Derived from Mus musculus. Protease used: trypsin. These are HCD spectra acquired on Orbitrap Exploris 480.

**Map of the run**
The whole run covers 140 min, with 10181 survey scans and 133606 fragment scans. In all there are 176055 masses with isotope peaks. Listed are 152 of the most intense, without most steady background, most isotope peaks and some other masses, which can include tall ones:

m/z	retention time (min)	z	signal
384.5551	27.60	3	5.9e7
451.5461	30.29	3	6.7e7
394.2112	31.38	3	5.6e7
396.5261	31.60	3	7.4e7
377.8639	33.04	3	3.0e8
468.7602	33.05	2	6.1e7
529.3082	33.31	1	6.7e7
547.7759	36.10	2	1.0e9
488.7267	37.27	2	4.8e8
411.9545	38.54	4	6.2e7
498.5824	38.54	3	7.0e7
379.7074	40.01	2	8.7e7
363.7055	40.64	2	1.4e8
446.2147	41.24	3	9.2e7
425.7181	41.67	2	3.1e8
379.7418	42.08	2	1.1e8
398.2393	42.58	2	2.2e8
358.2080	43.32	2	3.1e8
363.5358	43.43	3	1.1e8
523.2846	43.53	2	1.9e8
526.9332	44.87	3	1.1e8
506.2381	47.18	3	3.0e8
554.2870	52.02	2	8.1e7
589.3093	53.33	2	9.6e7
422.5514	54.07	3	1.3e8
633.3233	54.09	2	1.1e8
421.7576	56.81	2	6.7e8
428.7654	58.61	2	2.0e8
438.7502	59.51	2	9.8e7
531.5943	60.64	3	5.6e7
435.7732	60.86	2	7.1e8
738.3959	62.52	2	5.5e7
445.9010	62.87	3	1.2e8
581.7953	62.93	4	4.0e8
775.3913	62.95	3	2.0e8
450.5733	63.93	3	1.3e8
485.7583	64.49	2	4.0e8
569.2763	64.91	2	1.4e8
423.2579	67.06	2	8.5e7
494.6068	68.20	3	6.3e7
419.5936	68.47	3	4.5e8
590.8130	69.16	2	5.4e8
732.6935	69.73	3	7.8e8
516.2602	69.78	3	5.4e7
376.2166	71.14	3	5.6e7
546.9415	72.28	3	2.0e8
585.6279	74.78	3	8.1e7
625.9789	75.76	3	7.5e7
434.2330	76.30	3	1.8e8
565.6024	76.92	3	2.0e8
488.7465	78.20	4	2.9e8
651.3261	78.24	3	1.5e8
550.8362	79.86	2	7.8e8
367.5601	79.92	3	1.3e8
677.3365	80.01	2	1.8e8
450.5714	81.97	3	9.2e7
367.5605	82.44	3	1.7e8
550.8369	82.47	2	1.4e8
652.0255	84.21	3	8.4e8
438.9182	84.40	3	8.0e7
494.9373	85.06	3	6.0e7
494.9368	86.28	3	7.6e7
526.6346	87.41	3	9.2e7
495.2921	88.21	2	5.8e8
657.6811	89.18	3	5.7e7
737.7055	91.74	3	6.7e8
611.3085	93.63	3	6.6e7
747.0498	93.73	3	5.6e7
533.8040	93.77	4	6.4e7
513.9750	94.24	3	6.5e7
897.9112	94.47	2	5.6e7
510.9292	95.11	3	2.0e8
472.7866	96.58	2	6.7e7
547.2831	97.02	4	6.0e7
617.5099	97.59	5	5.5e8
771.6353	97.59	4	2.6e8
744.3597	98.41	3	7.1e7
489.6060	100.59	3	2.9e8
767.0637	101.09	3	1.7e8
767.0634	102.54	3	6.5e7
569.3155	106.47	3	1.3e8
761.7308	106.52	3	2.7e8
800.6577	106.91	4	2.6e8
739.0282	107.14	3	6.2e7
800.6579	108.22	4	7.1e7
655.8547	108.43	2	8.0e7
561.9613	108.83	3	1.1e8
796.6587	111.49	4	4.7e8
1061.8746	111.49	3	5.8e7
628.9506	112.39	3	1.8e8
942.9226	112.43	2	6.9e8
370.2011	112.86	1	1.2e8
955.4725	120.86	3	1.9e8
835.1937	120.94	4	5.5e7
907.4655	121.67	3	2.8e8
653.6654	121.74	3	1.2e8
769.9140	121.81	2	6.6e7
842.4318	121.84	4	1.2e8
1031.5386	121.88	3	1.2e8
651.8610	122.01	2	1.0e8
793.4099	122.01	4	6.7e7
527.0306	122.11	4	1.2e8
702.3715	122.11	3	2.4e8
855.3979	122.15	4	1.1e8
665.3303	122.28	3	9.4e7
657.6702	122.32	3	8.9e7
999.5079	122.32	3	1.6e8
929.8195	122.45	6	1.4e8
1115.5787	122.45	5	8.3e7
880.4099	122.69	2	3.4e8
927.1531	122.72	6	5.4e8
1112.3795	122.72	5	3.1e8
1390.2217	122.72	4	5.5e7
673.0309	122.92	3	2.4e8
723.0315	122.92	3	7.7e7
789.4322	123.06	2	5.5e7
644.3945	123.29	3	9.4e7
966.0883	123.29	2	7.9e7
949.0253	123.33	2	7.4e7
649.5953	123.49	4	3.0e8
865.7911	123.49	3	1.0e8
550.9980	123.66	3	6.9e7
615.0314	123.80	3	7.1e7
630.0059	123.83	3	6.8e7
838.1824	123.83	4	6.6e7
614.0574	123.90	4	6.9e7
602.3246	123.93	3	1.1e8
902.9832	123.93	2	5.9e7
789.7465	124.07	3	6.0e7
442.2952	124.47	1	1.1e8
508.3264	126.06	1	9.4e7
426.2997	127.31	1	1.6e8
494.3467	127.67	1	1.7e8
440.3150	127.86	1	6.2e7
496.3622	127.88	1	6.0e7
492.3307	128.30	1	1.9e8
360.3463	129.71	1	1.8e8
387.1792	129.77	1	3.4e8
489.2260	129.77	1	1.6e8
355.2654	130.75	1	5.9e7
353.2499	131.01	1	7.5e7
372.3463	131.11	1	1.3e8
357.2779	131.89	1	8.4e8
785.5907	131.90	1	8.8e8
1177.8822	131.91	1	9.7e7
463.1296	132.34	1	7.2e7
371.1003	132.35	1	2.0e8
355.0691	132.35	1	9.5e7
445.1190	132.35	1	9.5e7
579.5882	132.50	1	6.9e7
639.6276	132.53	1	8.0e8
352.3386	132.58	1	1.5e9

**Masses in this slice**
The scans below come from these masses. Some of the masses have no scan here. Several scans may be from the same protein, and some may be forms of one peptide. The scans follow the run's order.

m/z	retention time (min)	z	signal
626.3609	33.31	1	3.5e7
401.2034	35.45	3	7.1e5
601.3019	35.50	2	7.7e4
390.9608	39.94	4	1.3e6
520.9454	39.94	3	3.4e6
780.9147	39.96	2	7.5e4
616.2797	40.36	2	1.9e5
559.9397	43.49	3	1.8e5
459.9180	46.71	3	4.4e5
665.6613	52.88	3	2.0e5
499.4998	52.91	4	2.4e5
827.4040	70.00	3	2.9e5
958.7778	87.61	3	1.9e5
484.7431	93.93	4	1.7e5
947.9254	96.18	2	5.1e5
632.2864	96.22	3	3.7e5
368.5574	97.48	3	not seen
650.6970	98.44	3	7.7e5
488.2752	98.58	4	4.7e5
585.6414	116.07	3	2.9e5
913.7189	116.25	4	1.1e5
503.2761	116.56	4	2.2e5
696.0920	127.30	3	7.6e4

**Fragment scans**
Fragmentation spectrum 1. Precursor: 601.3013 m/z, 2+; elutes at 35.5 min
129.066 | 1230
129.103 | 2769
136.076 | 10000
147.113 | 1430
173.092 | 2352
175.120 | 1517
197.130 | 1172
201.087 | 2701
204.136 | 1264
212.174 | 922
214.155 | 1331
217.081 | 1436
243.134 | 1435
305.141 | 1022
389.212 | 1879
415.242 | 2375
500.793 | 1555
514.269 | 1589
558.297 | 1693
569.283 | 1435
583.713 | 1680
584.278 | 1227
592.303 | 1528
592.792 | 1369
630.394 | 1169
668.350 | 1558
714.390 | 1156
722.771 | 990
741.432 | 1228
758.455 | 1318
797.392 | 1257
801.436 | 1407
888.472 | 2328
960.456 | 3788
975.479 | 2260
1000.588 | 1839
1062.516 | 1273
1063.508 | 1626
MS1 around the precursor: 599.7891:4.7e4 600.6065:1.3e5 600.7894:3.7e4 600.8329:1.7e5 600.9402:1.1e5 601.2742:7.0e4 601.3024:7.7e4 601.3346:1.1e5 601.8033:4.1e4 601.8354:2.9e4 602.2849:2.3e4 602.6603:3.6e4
Peptide: QLYEVQHER, probability 99%
Identified fragments: imm. Y at 136.076; y1 at 175.120; a2 at 214.155; y4 at 569.283; precursor-H2O^2 at 592.303; precursor-NH3^2 at 592.792; y5 at 668.350; y6 at 797.392; y7 at 960.456

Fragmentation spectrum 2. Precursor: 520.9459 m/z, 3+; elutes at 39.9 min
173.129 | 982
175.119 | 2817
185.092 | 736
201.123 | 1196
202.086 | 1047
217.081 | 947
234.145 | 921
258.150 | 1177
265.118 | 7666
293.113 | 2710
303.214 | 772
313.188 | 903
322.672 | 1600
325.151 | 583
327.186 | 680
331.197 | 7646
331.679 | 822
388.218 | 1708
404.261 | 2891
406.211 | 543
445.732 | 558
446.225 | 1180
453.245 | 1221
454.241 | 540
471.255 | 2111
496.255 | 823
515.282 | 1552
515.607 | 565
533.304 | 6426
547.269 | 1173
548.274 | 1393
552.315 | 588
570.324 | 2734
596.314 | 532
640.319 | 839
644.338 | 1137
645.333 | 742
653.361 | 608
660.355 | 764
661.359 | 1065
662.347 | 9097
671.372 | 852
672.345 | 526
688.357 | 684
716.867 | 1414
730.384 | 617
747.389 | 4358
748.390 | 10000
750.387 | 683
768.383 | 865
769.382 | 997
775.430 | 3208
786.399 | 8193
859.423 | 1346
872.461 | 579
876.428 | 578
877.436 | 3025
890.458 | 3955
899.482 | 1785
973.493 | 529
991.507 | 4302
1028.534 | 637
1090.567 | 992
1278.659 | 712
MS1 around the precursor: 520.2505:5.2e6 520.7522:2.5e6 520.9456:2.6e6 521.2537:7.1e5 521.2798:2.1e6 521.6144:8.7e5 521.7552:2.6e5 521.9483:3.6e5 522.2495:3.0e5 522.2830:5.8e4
Peptide: KGPSTVTDLEETKR, probability 99%
Identified fragments: internal TV-CO at 173.129; y1 at 175.119; internal PS at 185.092; internal TV at 201.123; internal TD at 217.081; y4-H2O^2 at 258.150; y2 at 303.214; y5-H2O^2 at 322.672; b7-H2O^2 at 327.186; y5^2 at 331.679; y6^2 at 388.218; y3 at 404.261; y7^2 at 445.732; b5-H2O at 453.245; b5 at 471.255; y8^2 at 496.255; y4 at 533.304; b6-H2O at 552.315; b6 at 570.324; y10^2 at 596.314; y5-H2O at 644.338; b7-H2O at 653.361; y5 at 662.347; b7 at 671.372; y12^2 at 688.357; y13^2 at 716.867; b8-H2O at 768.383; y6 at 775.430; b8 at 786.399; y7 at 890.458; b9 at 899.482; y8-H2O at 973.493; y8 at 991.507; b10 at 1028.534; y9 at 1090.567; y11 at 1278.659
Apparently also in the isolation window: YESLTDPSK [z=2] - y2 at 234.145; b2 at 293.113; y3 at 331.197; y4 at 446.225; y5 at 547.269; y6 at 660.355; y7 at 747.389; y8 at 876.428

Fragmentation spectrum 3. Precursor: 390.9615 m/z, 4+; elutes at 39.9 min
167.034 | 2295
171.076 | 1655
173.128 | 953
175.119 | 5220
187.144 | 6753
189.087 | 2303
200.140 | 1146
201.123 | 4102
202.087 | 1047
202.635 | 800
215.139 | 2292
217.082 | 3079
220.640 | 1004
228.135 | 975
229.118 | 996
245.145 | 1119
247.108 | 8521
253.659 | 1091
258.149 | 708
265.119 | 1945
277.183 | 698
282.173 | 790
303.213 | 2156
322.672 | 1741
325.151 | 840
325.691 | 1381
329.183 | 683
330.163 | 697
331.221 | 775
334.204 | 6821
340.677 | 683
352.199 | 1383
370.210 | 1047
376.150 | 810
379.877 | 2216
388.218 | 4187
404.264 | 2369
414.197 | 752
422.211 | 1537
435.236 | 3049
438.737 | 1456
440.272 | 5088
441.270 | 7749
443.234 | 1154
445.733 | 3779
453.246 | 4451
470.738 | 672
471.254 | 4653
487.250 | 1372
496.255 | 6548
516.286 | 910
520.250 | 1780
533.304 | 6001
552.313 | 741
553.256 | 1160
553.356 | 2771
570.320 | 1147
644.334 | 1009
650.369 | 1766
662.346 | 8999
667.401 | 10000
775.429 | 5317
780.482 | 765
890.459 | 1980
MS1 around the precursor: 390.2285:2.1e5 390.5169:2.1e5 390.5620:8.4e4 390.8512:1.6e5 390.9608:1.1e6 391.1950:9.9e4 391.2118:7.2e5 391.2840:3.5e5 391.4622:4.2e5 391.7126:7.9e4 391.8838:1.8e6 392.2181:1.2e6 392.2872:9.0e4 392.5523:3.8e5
Same neutral mass as scan 2, at another charge and at about the same time. Shared peaks include scan 2's y3, y4, y5, y6, y6^2, y7, y7^2 and y8^2.
Peptide: KGPSTVTDLEETKR, probability 99%
Identified fragments: internal ST-H2O at 171.076; internal TV-CO at 173.128; y1 at 175.119; internal ST at 189.087; internal TV at 201.123; y3^2 at 202.635; internal TD at 217.082; internal DL at 229.118; y4-H2O^2 at 258.149; y2 at 303.213; y5-H2O^2 at 322.672; internal TDL at 330.163; b4-H2O at 352.199; b4 at 370.210; y6^2 at 388.218; y3 at 404.264; y7^2 at 445.733; b5-H2O at 453.246; b5 at 471.254; y8-H2O^2 at 487.250; y8^2 at 496.255; y4 at 533.304; b6-H2O at 552.313; b6 at 570.320; y5-H2O at 644.334; y5 at 662.346; y6 at 775.429; y7 at 890.459

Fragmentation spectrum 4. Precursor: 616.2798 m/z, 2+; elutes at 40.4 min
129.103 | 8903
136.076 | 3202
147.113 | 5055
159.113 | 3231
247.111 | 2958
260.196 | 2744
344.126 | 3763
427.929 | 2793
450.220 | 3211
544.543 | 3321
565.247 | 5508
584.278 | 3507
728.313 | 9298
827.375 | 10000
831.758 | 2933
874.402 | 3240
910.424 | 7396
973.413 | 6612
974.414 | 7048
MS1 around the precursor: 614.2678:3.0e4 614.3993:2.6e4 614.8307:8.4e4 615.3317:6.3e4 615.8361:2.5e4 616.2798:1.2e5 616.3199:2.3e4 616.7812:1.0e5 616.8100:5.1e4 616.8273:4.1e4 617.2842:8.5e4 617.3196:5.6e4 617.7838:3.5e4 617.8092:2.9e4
Peptide: ASVM(+15.99)VYDDTSK, probability 99%
Identified fragments: y1-H2O at 129.103; imm. Y at 136.076; y1 at 147.113; internal VM(+15.99) at 247.111; y4 at 450.220; y5 at 565.247; precursor-CH4SO^2 at 584.278; y6 at 728.313; y7 at 827.375; y8 at 974.414

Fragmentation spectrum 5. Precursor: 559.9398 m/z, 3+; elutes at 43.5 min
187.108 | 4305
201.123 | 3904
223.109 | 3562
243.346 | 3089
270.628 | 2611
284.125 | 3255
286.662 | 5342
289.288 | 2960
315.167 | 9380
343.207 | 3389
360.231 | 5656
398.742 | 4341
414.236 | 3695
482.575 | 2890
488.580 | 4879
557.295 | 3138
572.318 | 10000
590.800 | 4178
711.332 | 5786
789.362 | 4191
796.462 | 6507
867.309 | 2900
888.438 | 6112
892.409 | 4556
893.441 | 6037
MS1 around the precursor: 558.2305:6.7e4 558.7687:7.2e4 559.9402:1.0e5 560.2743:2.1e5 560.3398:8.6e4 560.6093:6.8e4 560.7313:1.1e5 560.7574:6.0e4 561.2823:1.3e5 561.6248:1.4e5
Peptide: VDPGETSVGTYPDKGR, probability 90%
Identified fragments: a2 at 187.108; internal PGE at 284.125; y5^2 at 286.662; y3-NH3 at 343.207; y3 at 360.231; y5 at 572.318; y11^2 at 590.800; y8 at 893.441

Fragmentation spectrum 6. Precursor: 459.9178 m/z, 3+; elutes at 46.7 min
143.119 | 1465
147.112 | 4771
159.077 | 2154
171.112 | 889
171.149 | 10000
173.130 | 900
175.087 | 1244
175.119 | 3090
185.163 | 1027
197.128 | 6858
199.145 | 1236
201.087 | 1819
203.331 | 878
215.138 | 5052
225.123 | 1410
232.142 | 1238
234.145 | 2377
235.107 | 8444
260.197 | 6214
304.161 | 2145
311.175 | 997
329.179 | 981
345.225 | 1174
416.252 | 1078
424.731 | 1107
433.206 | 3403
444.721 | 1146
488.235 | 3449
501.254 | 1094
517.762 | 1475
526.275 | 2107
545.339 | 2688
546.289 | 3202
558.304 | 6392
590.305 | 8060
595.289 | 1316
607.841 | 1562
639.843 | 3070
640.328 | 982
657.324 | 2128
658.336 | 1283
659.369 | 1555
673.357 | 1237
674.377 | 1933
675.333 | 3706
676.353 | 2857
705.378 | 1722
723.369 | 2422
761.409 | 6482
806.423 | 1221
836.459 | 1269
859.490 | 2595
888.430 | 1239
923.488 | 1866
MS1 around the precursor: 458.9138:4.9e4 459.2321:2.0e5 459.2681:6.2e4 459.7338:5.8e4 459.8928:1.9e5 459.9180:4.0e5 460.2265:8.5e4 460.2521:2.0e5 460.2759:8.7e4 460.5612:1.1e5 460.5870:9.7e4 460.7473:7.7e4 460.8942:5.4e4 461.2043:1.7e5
Peptide: VVGAQSLKDM(+15.99)VSK, probability 99%
Identified fragments: y1 at 147.112; a2 at 171.149; b2 at 199.145; y2 at 234.145; y4-CH4SO at 416.252; y9-NH3^2 at 517.762; y9^2 at 526.275; y11-CH4SO^2 at 558.304; y11^2 at 590.305; y12-CH4SO^2 at 607.841; y12^2 at 639.843; y6-CH4SO at 659.369; y6 at 723.369; y7 at 836.459; y8-CH4SO at 859.490; y8 at 923.488

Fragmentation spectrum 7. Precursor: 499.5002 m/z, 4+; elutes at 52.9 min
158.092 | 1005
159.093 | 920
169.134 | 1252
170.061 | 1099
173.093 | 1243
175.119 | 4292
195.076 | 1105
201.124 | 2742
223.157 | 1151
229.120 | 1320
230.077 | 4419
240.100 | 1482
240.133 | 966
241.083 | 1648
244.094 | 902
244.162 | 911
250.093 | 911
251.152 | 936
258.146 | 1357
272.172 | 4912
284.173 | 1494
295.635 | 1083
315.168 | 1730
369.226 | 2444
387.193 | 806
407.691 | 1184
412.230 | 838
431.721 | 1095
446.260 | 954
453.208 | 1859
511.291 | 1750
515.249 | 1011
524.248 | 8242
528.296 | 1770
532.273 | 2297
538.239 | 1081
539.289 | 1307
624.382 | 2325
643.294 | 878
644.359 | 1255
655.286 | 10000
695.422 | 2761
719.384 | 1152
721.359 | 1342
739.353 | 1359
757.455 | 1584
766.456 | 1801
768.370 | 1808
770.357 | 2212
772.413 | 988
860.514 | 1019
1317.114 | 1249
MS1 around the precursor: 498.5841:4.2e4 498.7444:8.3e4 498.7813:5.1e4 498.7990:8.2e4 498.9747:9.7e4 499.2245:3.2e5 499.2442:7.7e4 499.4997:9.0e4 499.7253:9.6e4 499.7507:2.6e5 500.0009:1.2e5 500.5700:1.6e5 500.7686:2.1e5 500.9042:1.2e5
Peptide: KEEQQQEEEAAALVQHK, probability 99%
Identified fragments: b2-H2O at 240.133; b2 at 258.146; y2 at 284.173; b3 at 387.193; y3 at 412.230; y4 at 511.291; b4 at 515.249; y10-H2O^2 at 539.289; y5 at 624.382; b5 at 643.294; y6 at 695.422; y7 at 766.456
Apparently also in the isolation window: GGDLMAYDR [z=2] - y1 at 175.119; b3 at 230.077; y3 at 453.208; y4 at 524.248; y5 at 655.286; y6 at 768.370

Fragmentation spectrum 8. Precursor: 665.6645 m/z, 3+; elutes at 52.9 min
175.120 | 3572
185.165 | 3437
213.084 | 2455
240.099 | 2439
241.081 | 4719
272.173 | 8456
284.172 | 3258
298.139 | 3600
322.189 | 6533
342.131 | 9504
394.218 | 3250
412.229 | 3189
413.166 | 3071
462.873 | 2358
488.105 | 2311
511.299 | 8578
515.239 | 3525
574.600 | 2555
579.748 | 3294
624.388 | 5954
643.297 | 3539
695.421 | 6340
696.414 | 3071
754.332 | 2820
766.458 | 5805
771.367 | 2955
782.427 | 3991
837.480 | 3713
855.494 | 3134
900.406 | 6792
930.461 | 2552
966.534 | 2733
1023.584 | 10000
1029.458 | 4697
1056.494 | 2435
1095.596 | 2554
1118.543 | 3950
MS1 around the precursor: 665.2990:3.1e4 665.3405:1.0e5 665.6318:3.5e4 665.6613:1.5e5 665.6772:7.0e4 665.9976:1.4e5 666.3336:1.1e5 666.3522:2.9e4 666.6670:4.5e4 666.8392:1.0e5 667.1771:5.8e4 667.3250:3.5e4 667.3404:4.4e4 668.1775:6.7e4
Same neutral mass as scan 7, at another charge and at about the same time. Shared peaks include scan 7's b4, b5, y2, y3, y4, y5, y6 and y7.
Peptide: KEEQQQEEEAAALVQHK, probability 99%
Identified fragments: y2 at 284.172; y3-H2O at 394.218; y3 at 412.229; y4 at 511.299; b4 at 515.239; b9^2 at 579.748; y5 at 624.388; b5 at 643.297; y6 at 695.421; b6-NH3 at 754.332; y7 at 766.458; b6 at 771.367; y8 at 837.480; b7 at 900.406; y9 at 966.534; b8 at 1029.458; y10 at 1095.596

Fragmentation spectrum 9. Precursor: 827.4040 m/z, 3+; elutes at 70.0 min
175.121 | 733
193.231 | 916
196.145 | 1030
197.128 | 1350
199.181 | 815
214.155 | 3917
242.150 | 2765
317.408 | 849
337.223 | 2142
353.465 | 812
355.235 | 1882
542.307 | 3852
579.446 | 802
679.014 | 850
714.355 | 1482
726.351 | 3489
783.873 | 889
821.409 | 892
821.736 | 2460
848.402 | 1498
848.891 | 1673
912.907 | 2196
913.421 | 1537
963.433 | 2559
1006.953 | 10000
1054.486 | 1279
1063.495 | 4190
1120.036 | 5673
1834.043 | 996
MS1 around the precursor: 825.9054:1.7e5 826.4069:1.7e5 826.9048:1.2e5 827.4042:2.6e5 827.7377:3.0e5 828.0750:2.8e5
Peptide: QILLSTEEDSGAGPPRDGDGVPGGR, probability 90%
Identified fragments: y1 at 175.121; internal VP at 197.128; a2 at 214.155; b2 at 242.150; b3-H2O at 337.223; b3 at 355.235; y6 at 542.307; y8 at 714.355; y16^2 at 726.351; y17^2 at 783.873; precursor-H2O^3 at 821.409; precursor-NH3^3 at 821.736; y19^2 at 912.907; y20^2 at 963.433; y21^2 at 1006.953; y22-H2O^2 at 1054.486; y22^2 at 1063.495; y23^2 at 1120.036

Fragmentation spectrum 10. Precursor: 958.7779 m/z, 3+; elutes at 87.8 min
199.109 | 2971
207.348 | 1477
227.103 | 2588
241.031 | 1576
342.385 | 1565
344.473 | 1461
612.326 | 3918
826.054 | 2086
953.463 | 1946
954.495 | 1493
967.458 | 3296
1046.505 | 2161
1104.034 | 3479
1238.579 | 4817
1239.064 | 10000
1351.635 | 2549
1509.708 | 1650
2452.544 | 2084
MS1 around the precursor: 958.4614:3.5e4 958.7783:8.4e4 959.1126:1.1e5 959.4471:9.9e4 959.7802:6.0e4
Peptide: ATPEPGDDGEPGRSGLELEPEEPPGWR, probability 90%
Identified fragments: internal TP at 199.109; internal PE at 227.103; y5 at 612.326; y17^2 at 953.463; y8 at 967.458; y19^2 at 1046.505; y20^2 at 1104.034; y23^2 at 1238.579; y25^2 at 1351.635

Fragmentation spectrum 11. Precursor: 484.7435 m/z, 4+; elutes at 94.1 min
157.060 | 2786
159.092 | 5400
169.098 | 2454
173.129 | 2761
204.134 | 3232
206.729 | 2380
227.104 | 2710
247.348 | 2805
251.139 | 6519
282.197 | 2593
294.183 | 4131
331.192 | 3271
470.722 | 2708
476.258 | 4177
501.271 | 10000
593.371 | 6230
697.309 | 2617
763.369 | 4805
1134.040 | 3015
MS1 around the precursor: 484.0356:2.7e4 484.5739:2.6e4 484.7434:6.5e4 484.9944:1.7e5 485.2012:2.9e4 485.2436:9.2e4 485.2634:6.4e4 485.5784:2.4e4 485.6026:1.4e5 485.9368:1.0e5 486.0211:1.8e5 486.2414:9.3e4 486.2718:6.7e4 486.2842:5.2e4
Peptide: QFHFHGWPEVGIPAEGK, probability 90%
Identified fragments: imm. W at 159.092; internal PA at 169.098; y2 at 204.134; internal PE at 227.104; y5^2 at 251.139; b7^2 at 470.722; y5 at 501.271; b5 at 697.309

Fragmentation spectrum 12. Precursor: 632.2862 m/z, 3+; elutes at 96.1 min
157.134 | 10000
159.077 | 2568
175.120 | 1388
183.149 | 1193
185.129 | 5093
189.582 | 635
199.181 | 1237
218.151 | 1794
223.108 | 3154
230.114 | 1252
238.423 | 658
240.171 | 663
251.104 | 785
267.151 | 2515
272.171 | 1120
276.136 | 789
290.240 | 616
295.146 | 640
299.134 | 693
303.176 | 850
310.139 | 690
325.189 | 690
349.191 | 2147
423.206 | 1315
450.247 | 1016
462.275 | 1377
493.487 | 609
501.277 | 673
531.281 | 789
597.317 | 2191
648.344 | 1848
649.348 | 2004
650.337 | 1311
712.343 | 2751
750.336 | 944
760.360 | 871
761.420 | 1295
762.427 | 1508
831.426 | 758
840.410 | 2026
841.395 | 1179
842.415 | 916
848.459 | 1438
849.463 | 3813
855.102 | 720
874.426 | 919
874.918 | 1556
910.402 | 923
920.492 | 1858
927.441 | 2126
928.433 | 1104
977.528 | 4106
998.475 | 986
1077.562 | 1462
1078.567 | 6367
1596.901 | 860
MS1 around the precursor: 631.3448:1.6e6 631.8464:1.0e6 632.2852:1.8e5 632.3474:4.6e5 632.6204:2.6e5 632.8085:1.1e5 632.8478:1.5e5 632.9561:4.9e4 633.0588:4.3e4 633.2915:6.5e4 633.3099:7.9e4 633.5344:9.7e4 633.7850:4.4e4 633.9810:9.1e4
Peptide: FFQPTEM(+15.99)ASQDFFQR, probability 99%
Identified fragments: y1 at 175.120; a2 at 267.151; b2 at 295.146; y2 at 303.176; b3 at 423.206; y3 at 450.247; y4 at 597.317; y5 at 712.343; y6 at 840.410; y7-NH3 at 910.402; y7 at 927.441; y8 at 998.475

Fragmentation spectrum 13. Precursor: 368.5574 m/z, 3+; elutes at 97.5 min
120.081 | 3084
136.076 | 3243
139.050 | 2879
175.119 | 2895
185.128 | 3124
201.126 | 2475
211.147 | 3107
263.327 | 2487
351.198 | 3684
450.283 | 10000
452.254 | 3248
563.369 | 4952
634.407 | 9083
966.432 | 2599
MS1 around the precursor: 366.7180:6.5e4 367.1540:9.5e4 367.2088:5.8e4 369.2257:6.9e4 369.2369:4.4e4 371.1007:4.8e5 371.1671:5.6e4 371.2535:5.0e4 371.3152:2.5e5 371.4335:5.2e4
Peptide: QDILAIFKR, probability 99%
Identified fragments: imm. F at 120.081; y1 at 175.119; internal LA at 185.128; y3 at 450.283; b4-H2O at 452.254; y4 at 563.369; y5 at 634.407

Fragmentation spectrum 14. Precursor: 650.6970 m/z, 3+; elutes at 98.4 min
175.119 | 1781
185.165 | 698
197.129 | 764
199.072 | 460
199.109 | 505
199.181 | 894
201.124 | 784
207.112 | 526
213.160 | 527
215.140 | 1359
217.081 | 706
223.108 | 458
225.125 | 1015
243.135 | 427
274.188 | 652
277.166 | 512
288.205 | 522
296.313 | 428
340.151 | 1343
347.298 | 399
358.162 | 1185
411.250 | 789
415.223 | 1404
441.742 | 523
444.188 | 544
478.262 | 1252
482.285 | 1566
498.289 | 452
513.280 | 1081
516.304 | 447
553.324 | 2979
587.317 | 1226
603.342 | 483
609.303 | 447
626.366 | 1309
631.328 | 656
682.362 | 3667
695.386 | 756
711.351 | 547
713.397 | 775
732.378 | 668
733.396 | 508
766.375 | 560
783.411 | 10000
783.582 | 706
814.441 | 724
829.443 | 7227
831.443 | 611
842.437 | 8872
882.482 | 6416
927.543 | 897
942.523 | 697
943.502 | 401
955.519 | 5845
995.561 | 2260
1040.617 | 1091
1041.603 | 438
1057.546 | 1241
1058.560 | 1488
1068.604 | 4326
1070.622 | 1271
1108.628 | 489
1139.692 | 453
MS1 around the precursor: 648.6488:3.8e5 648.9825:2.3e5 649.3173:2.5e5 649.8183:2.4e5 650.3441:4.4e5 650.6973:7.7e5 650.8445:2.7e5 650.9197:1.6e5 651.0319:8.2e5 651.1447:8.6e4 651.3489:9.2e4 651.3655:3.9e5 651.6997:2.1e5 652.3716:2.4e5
Peptide: RQEVISELLVTEAAHVR, probability 99%
Identified fragments: y1 at 175.119; internal VI-CO at 185.165; internal SE-H2O at 199.072; internal IS at 201.124; internal VI at 213.160; internal EL-CO at 215.140; internal SE at 217.081; internal EL-H2O at 225.125; internal EL at 243.135; y2 at 274.188; y5^2 at 277.166; y3 at 411.250; y8^2 at 441.742; b8^2 at 478.262; y4 at 482.285; y9^2 at 498.289; b4 at 513.280; y5 at 553.324; b5 at 626.366; y6 at 682.362; b6-H2O at 695.386; b6 at 713.397; y7-NH3 at 766.375; y7 at 783.411; a7 at 814.441; b7 at 842.437; y8 at 882.482; b8 at 955.519; y9 at 995.561; a9 at 1040.617; b9 at 1068.604; y10 at 1108.628

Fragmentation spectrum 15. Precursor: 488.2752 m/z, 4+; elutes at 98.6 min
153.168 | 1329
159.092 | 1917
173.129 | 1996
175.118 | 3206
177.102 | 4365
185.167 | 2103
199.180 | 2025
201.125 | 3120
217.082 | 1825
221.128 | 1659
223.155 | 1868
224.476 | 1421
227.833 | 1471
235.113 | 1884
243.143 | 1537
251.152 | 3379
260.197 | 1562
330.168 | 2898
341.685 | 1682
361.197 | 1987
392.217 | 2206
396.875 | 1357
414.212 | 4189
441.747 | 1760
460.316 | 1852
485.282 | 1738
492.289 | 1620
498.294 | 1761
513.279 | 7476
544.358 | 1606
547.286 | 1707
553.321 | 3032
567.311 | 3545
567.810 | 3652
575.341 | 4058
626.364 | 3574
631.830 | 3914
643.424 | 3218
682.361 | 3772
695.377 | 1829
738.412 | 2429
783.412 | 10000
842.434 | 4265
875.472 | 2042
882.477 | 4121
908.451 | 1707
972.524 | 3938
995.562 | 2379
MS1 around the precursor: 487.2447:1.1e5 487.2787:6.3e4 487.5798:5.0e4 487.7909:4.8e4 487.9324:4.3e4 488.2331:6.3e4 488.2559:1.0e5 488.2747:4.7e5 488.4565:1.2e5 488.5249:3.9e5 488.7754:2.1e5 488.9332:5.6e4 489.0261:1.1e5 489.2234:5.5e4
Same neutral mass as scan 14, at another charge and at about the same time. Recurring here: scan 14's y1, y5, y6, y7, y8, y8^2, y9 and y9^2.
Peptide: RQEVISELLVTEAAHVR, probability 99%
Identified fragments: internal IS-CO at 173.129; y1 at 175.118; internal IS at 201.125; internal SE at 217.082; internal ISE at 330.168; y6^2 at 341.685; b3 at 414.212; y8^2 at 441.747; a4 at 485.282; y9^2 at 498.294; b4 at 513.279; y5 at 553.321; b10-H2O^2 at 575.341; b5 at 626.364; y6 at 682.361; b6-H2O at 695.377; y7 at 783.412; b7 at 842.434; y8 at 882.477; y9 at 995.562

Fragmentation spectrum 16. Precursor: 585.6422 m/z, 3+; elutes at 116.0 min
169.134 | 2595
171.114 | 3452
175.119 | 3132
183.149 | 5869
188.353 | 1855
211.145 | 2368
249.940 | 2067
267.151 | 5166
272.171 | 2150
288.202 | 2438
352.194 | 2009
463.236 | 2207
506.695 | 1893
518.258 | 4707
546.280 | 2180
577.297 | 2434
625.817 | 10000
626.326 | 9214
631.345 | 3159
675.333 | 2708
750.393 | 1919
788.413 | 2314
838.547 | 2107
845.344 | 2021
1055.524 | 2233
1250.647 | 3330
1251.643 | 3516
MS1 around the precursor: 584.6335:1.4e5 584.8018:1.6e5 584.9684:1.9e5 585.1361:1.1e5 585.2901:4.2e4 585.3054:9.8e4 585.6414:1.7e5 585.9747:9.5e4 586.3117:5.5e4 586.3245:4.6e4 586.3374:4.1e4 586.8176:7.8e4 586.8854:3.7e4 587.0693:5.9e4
Peptide: FFPIPVEHLEEEIR, probability 99%
Identified fragments: y1 at 175.119; internal PI-CO at 183.149; internal PI at 211.145; a2 at 267.151; y2 at 288.202; y7^2 at 463.236; y4 at 546.280; y9^2 at 577.297; y10^2 at 625.817; y5 at 675.333; y6 at 788.413; y10 at 1250.647; y10 13C at 1251.643

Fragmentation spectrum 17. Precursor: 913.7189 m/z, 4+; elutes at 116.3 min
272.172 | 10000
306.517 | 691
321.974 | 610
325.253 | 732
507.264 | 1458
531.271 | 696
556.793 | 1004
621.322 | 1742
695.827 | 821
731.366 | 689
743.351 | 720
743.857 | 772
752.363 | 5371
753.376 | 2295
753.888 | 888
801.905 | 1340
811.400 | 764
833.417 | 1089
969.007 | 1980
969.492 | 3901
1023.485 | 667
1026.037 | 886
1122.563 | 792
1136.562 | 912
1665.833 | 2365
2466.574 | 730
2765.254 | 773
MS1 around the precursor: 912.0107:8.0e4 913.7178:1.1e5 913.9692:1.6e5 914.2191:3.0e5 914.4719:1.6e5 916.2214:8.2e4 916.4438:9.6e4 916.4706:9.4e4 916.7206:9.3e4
Peptide: LSAPHLHQEVEFDVLPAFDVLGHVNTSSKPDPR, probability 60%
Identified fragments: y2 at 272.172; b9^2 at 507.264; b10^2 at 556.793; b11^2 at 621.322; b13-H2O^2 at 743.351; b13-NH3^2 at 743.857; b13^2 at 752.363; b14^2 at 801.905; y18^2 at 969.007

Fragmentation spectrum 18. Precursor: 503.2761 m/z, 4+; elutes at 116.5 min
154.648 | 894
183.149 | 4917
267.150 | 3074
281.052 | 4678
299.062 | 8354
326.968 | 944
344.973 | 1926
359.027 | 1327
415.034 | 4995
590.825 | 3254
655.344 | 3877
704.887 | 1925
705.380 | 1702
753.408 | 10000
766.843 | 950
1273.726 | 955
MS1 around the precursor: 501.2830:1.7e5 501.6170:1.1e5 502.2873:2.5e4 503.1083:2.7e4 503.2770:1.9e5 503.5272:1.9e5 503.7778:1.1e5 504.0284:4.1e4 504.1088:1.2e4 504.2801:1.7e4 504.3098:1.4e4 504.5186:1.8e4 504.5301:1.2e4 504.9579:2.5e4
Against scan 16, this peptide measures about 255.17 Da heavier. Shifted by that mass, divided by the ion's charge: that scan's y7^2 to 590.825 (y9^2 here), y9^2 to 704.887 (y11^2 here), y10^2 to 753.408 (y12^2 here).
Peptide: FFPIPVEHLEEEIRVR, probability 90%
Identified fragments: a2 at 267.150; y9^2 at 590.825; y10^2 at 655.344; y11^2 at 704.887; y12^2 at 753.408

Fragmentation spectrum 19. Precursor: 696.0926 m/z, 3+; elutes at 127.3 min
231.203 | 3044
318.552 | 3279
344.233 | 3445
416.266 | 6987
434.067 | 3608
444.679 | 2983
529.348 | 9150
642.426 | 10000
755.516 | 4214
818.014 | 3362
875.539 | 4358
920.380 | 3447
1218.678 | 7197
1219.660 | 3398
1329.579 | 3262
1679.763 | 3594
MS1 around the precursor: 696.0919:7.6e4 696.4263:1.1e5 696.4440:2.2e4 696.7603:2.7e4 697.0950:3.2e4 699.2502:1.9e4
Peptide: AIEVHVLLLDDLLLLLQR, probability 90%
Identified fragments: y3 at 416.266; y4 at 529.348; y5 at 642.426; y6 at 755.516; b8 at 875.539; b11 at 1218.678

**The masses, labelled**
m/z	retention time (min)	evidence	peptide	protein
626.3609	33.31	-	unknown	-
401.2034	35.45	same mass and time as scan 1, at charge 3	QLYEVQHER	Oas1a
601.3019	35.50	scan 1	QLYEVQHER	Oas1a
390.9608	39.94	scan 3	KGPSTVTDLEETKR	Ap2a2
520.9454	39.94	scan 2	KGPSTVTDLEETKR	Ap2a2
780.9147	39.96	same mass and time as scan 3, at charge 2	KGPSTVTDLEETKR	Ap2a2
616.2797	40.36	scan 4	ASVM(+15.99)VYDDTSK	Evl
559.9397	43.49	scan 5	VDPGETSVGTYPDKGR	Ankle2
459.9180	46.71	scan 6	VVGAQSLKDM(+15.99)VSK	Pgd
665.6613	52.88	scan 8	KEEQQQEEEAAALVQHK	Wdr91
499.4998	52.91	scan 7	KEEQQQEEEAAALVQHK	Wdr91
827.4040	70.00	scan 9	QILLSTEEDSGAGPPRDGDGVPGGR	Arhgef1
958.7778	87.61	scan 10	ATPEPGDDGEPGRSGLELEPEEPPGWR	a variant or close relative of Arhgef1
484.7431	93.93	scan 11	QFHFHGWPEVGIPAEGK	Ptpre
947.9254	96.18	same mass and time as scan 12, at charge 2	FFQPTEM(+15.99)ASQDFFQR	Ap2a2
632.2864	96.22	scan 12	FFQPTEM(+15.99)ASQDFFQR	Ap2a2
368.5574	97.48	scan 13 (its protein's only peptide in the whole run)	QDILAIFKR	Arfgap3 (rests on one peptide)
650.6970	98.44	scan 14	RQEVISELLVTEAAHVR	Arhgef1
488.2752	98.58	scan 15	RQEVISELLVTEAAHVR	Arhgef1
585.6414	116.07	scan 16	FFPIPVEHLEEEIR	Ptpre
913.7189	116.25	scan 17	LSAPHLHQEVEFDVLPAFDVLGHVNTSSKPDPR (uncertain)	Oas1a, if the peptide is right
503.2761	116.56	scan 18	FFPIPVEHLEEEIRVR	Ptpre
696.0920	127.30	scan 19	AIEVHVLLLDDLLLLLQR	Arhgef1

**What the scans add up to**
- Scans 2, 3 and 12: 2 peptides of AP-2 complex subunit alpha-2 (Ap2a2, P17427). These scans cover residues 619-632 and 825-839 of its 938 residues.
- Scans 9, 10, 14, 15 and 19: 4 peptides of Rho guanine nucleotide exchange factor 1 (Arhgef1, Q61210) or of its close relatives.
- Scans 11, 16 and 18: 3 peptides of Receptor-type tyrosine-protein phosphatase epsilon (Ptpre, P49446). These scans cover residues 111-126 and 588-604 of its 699 residues.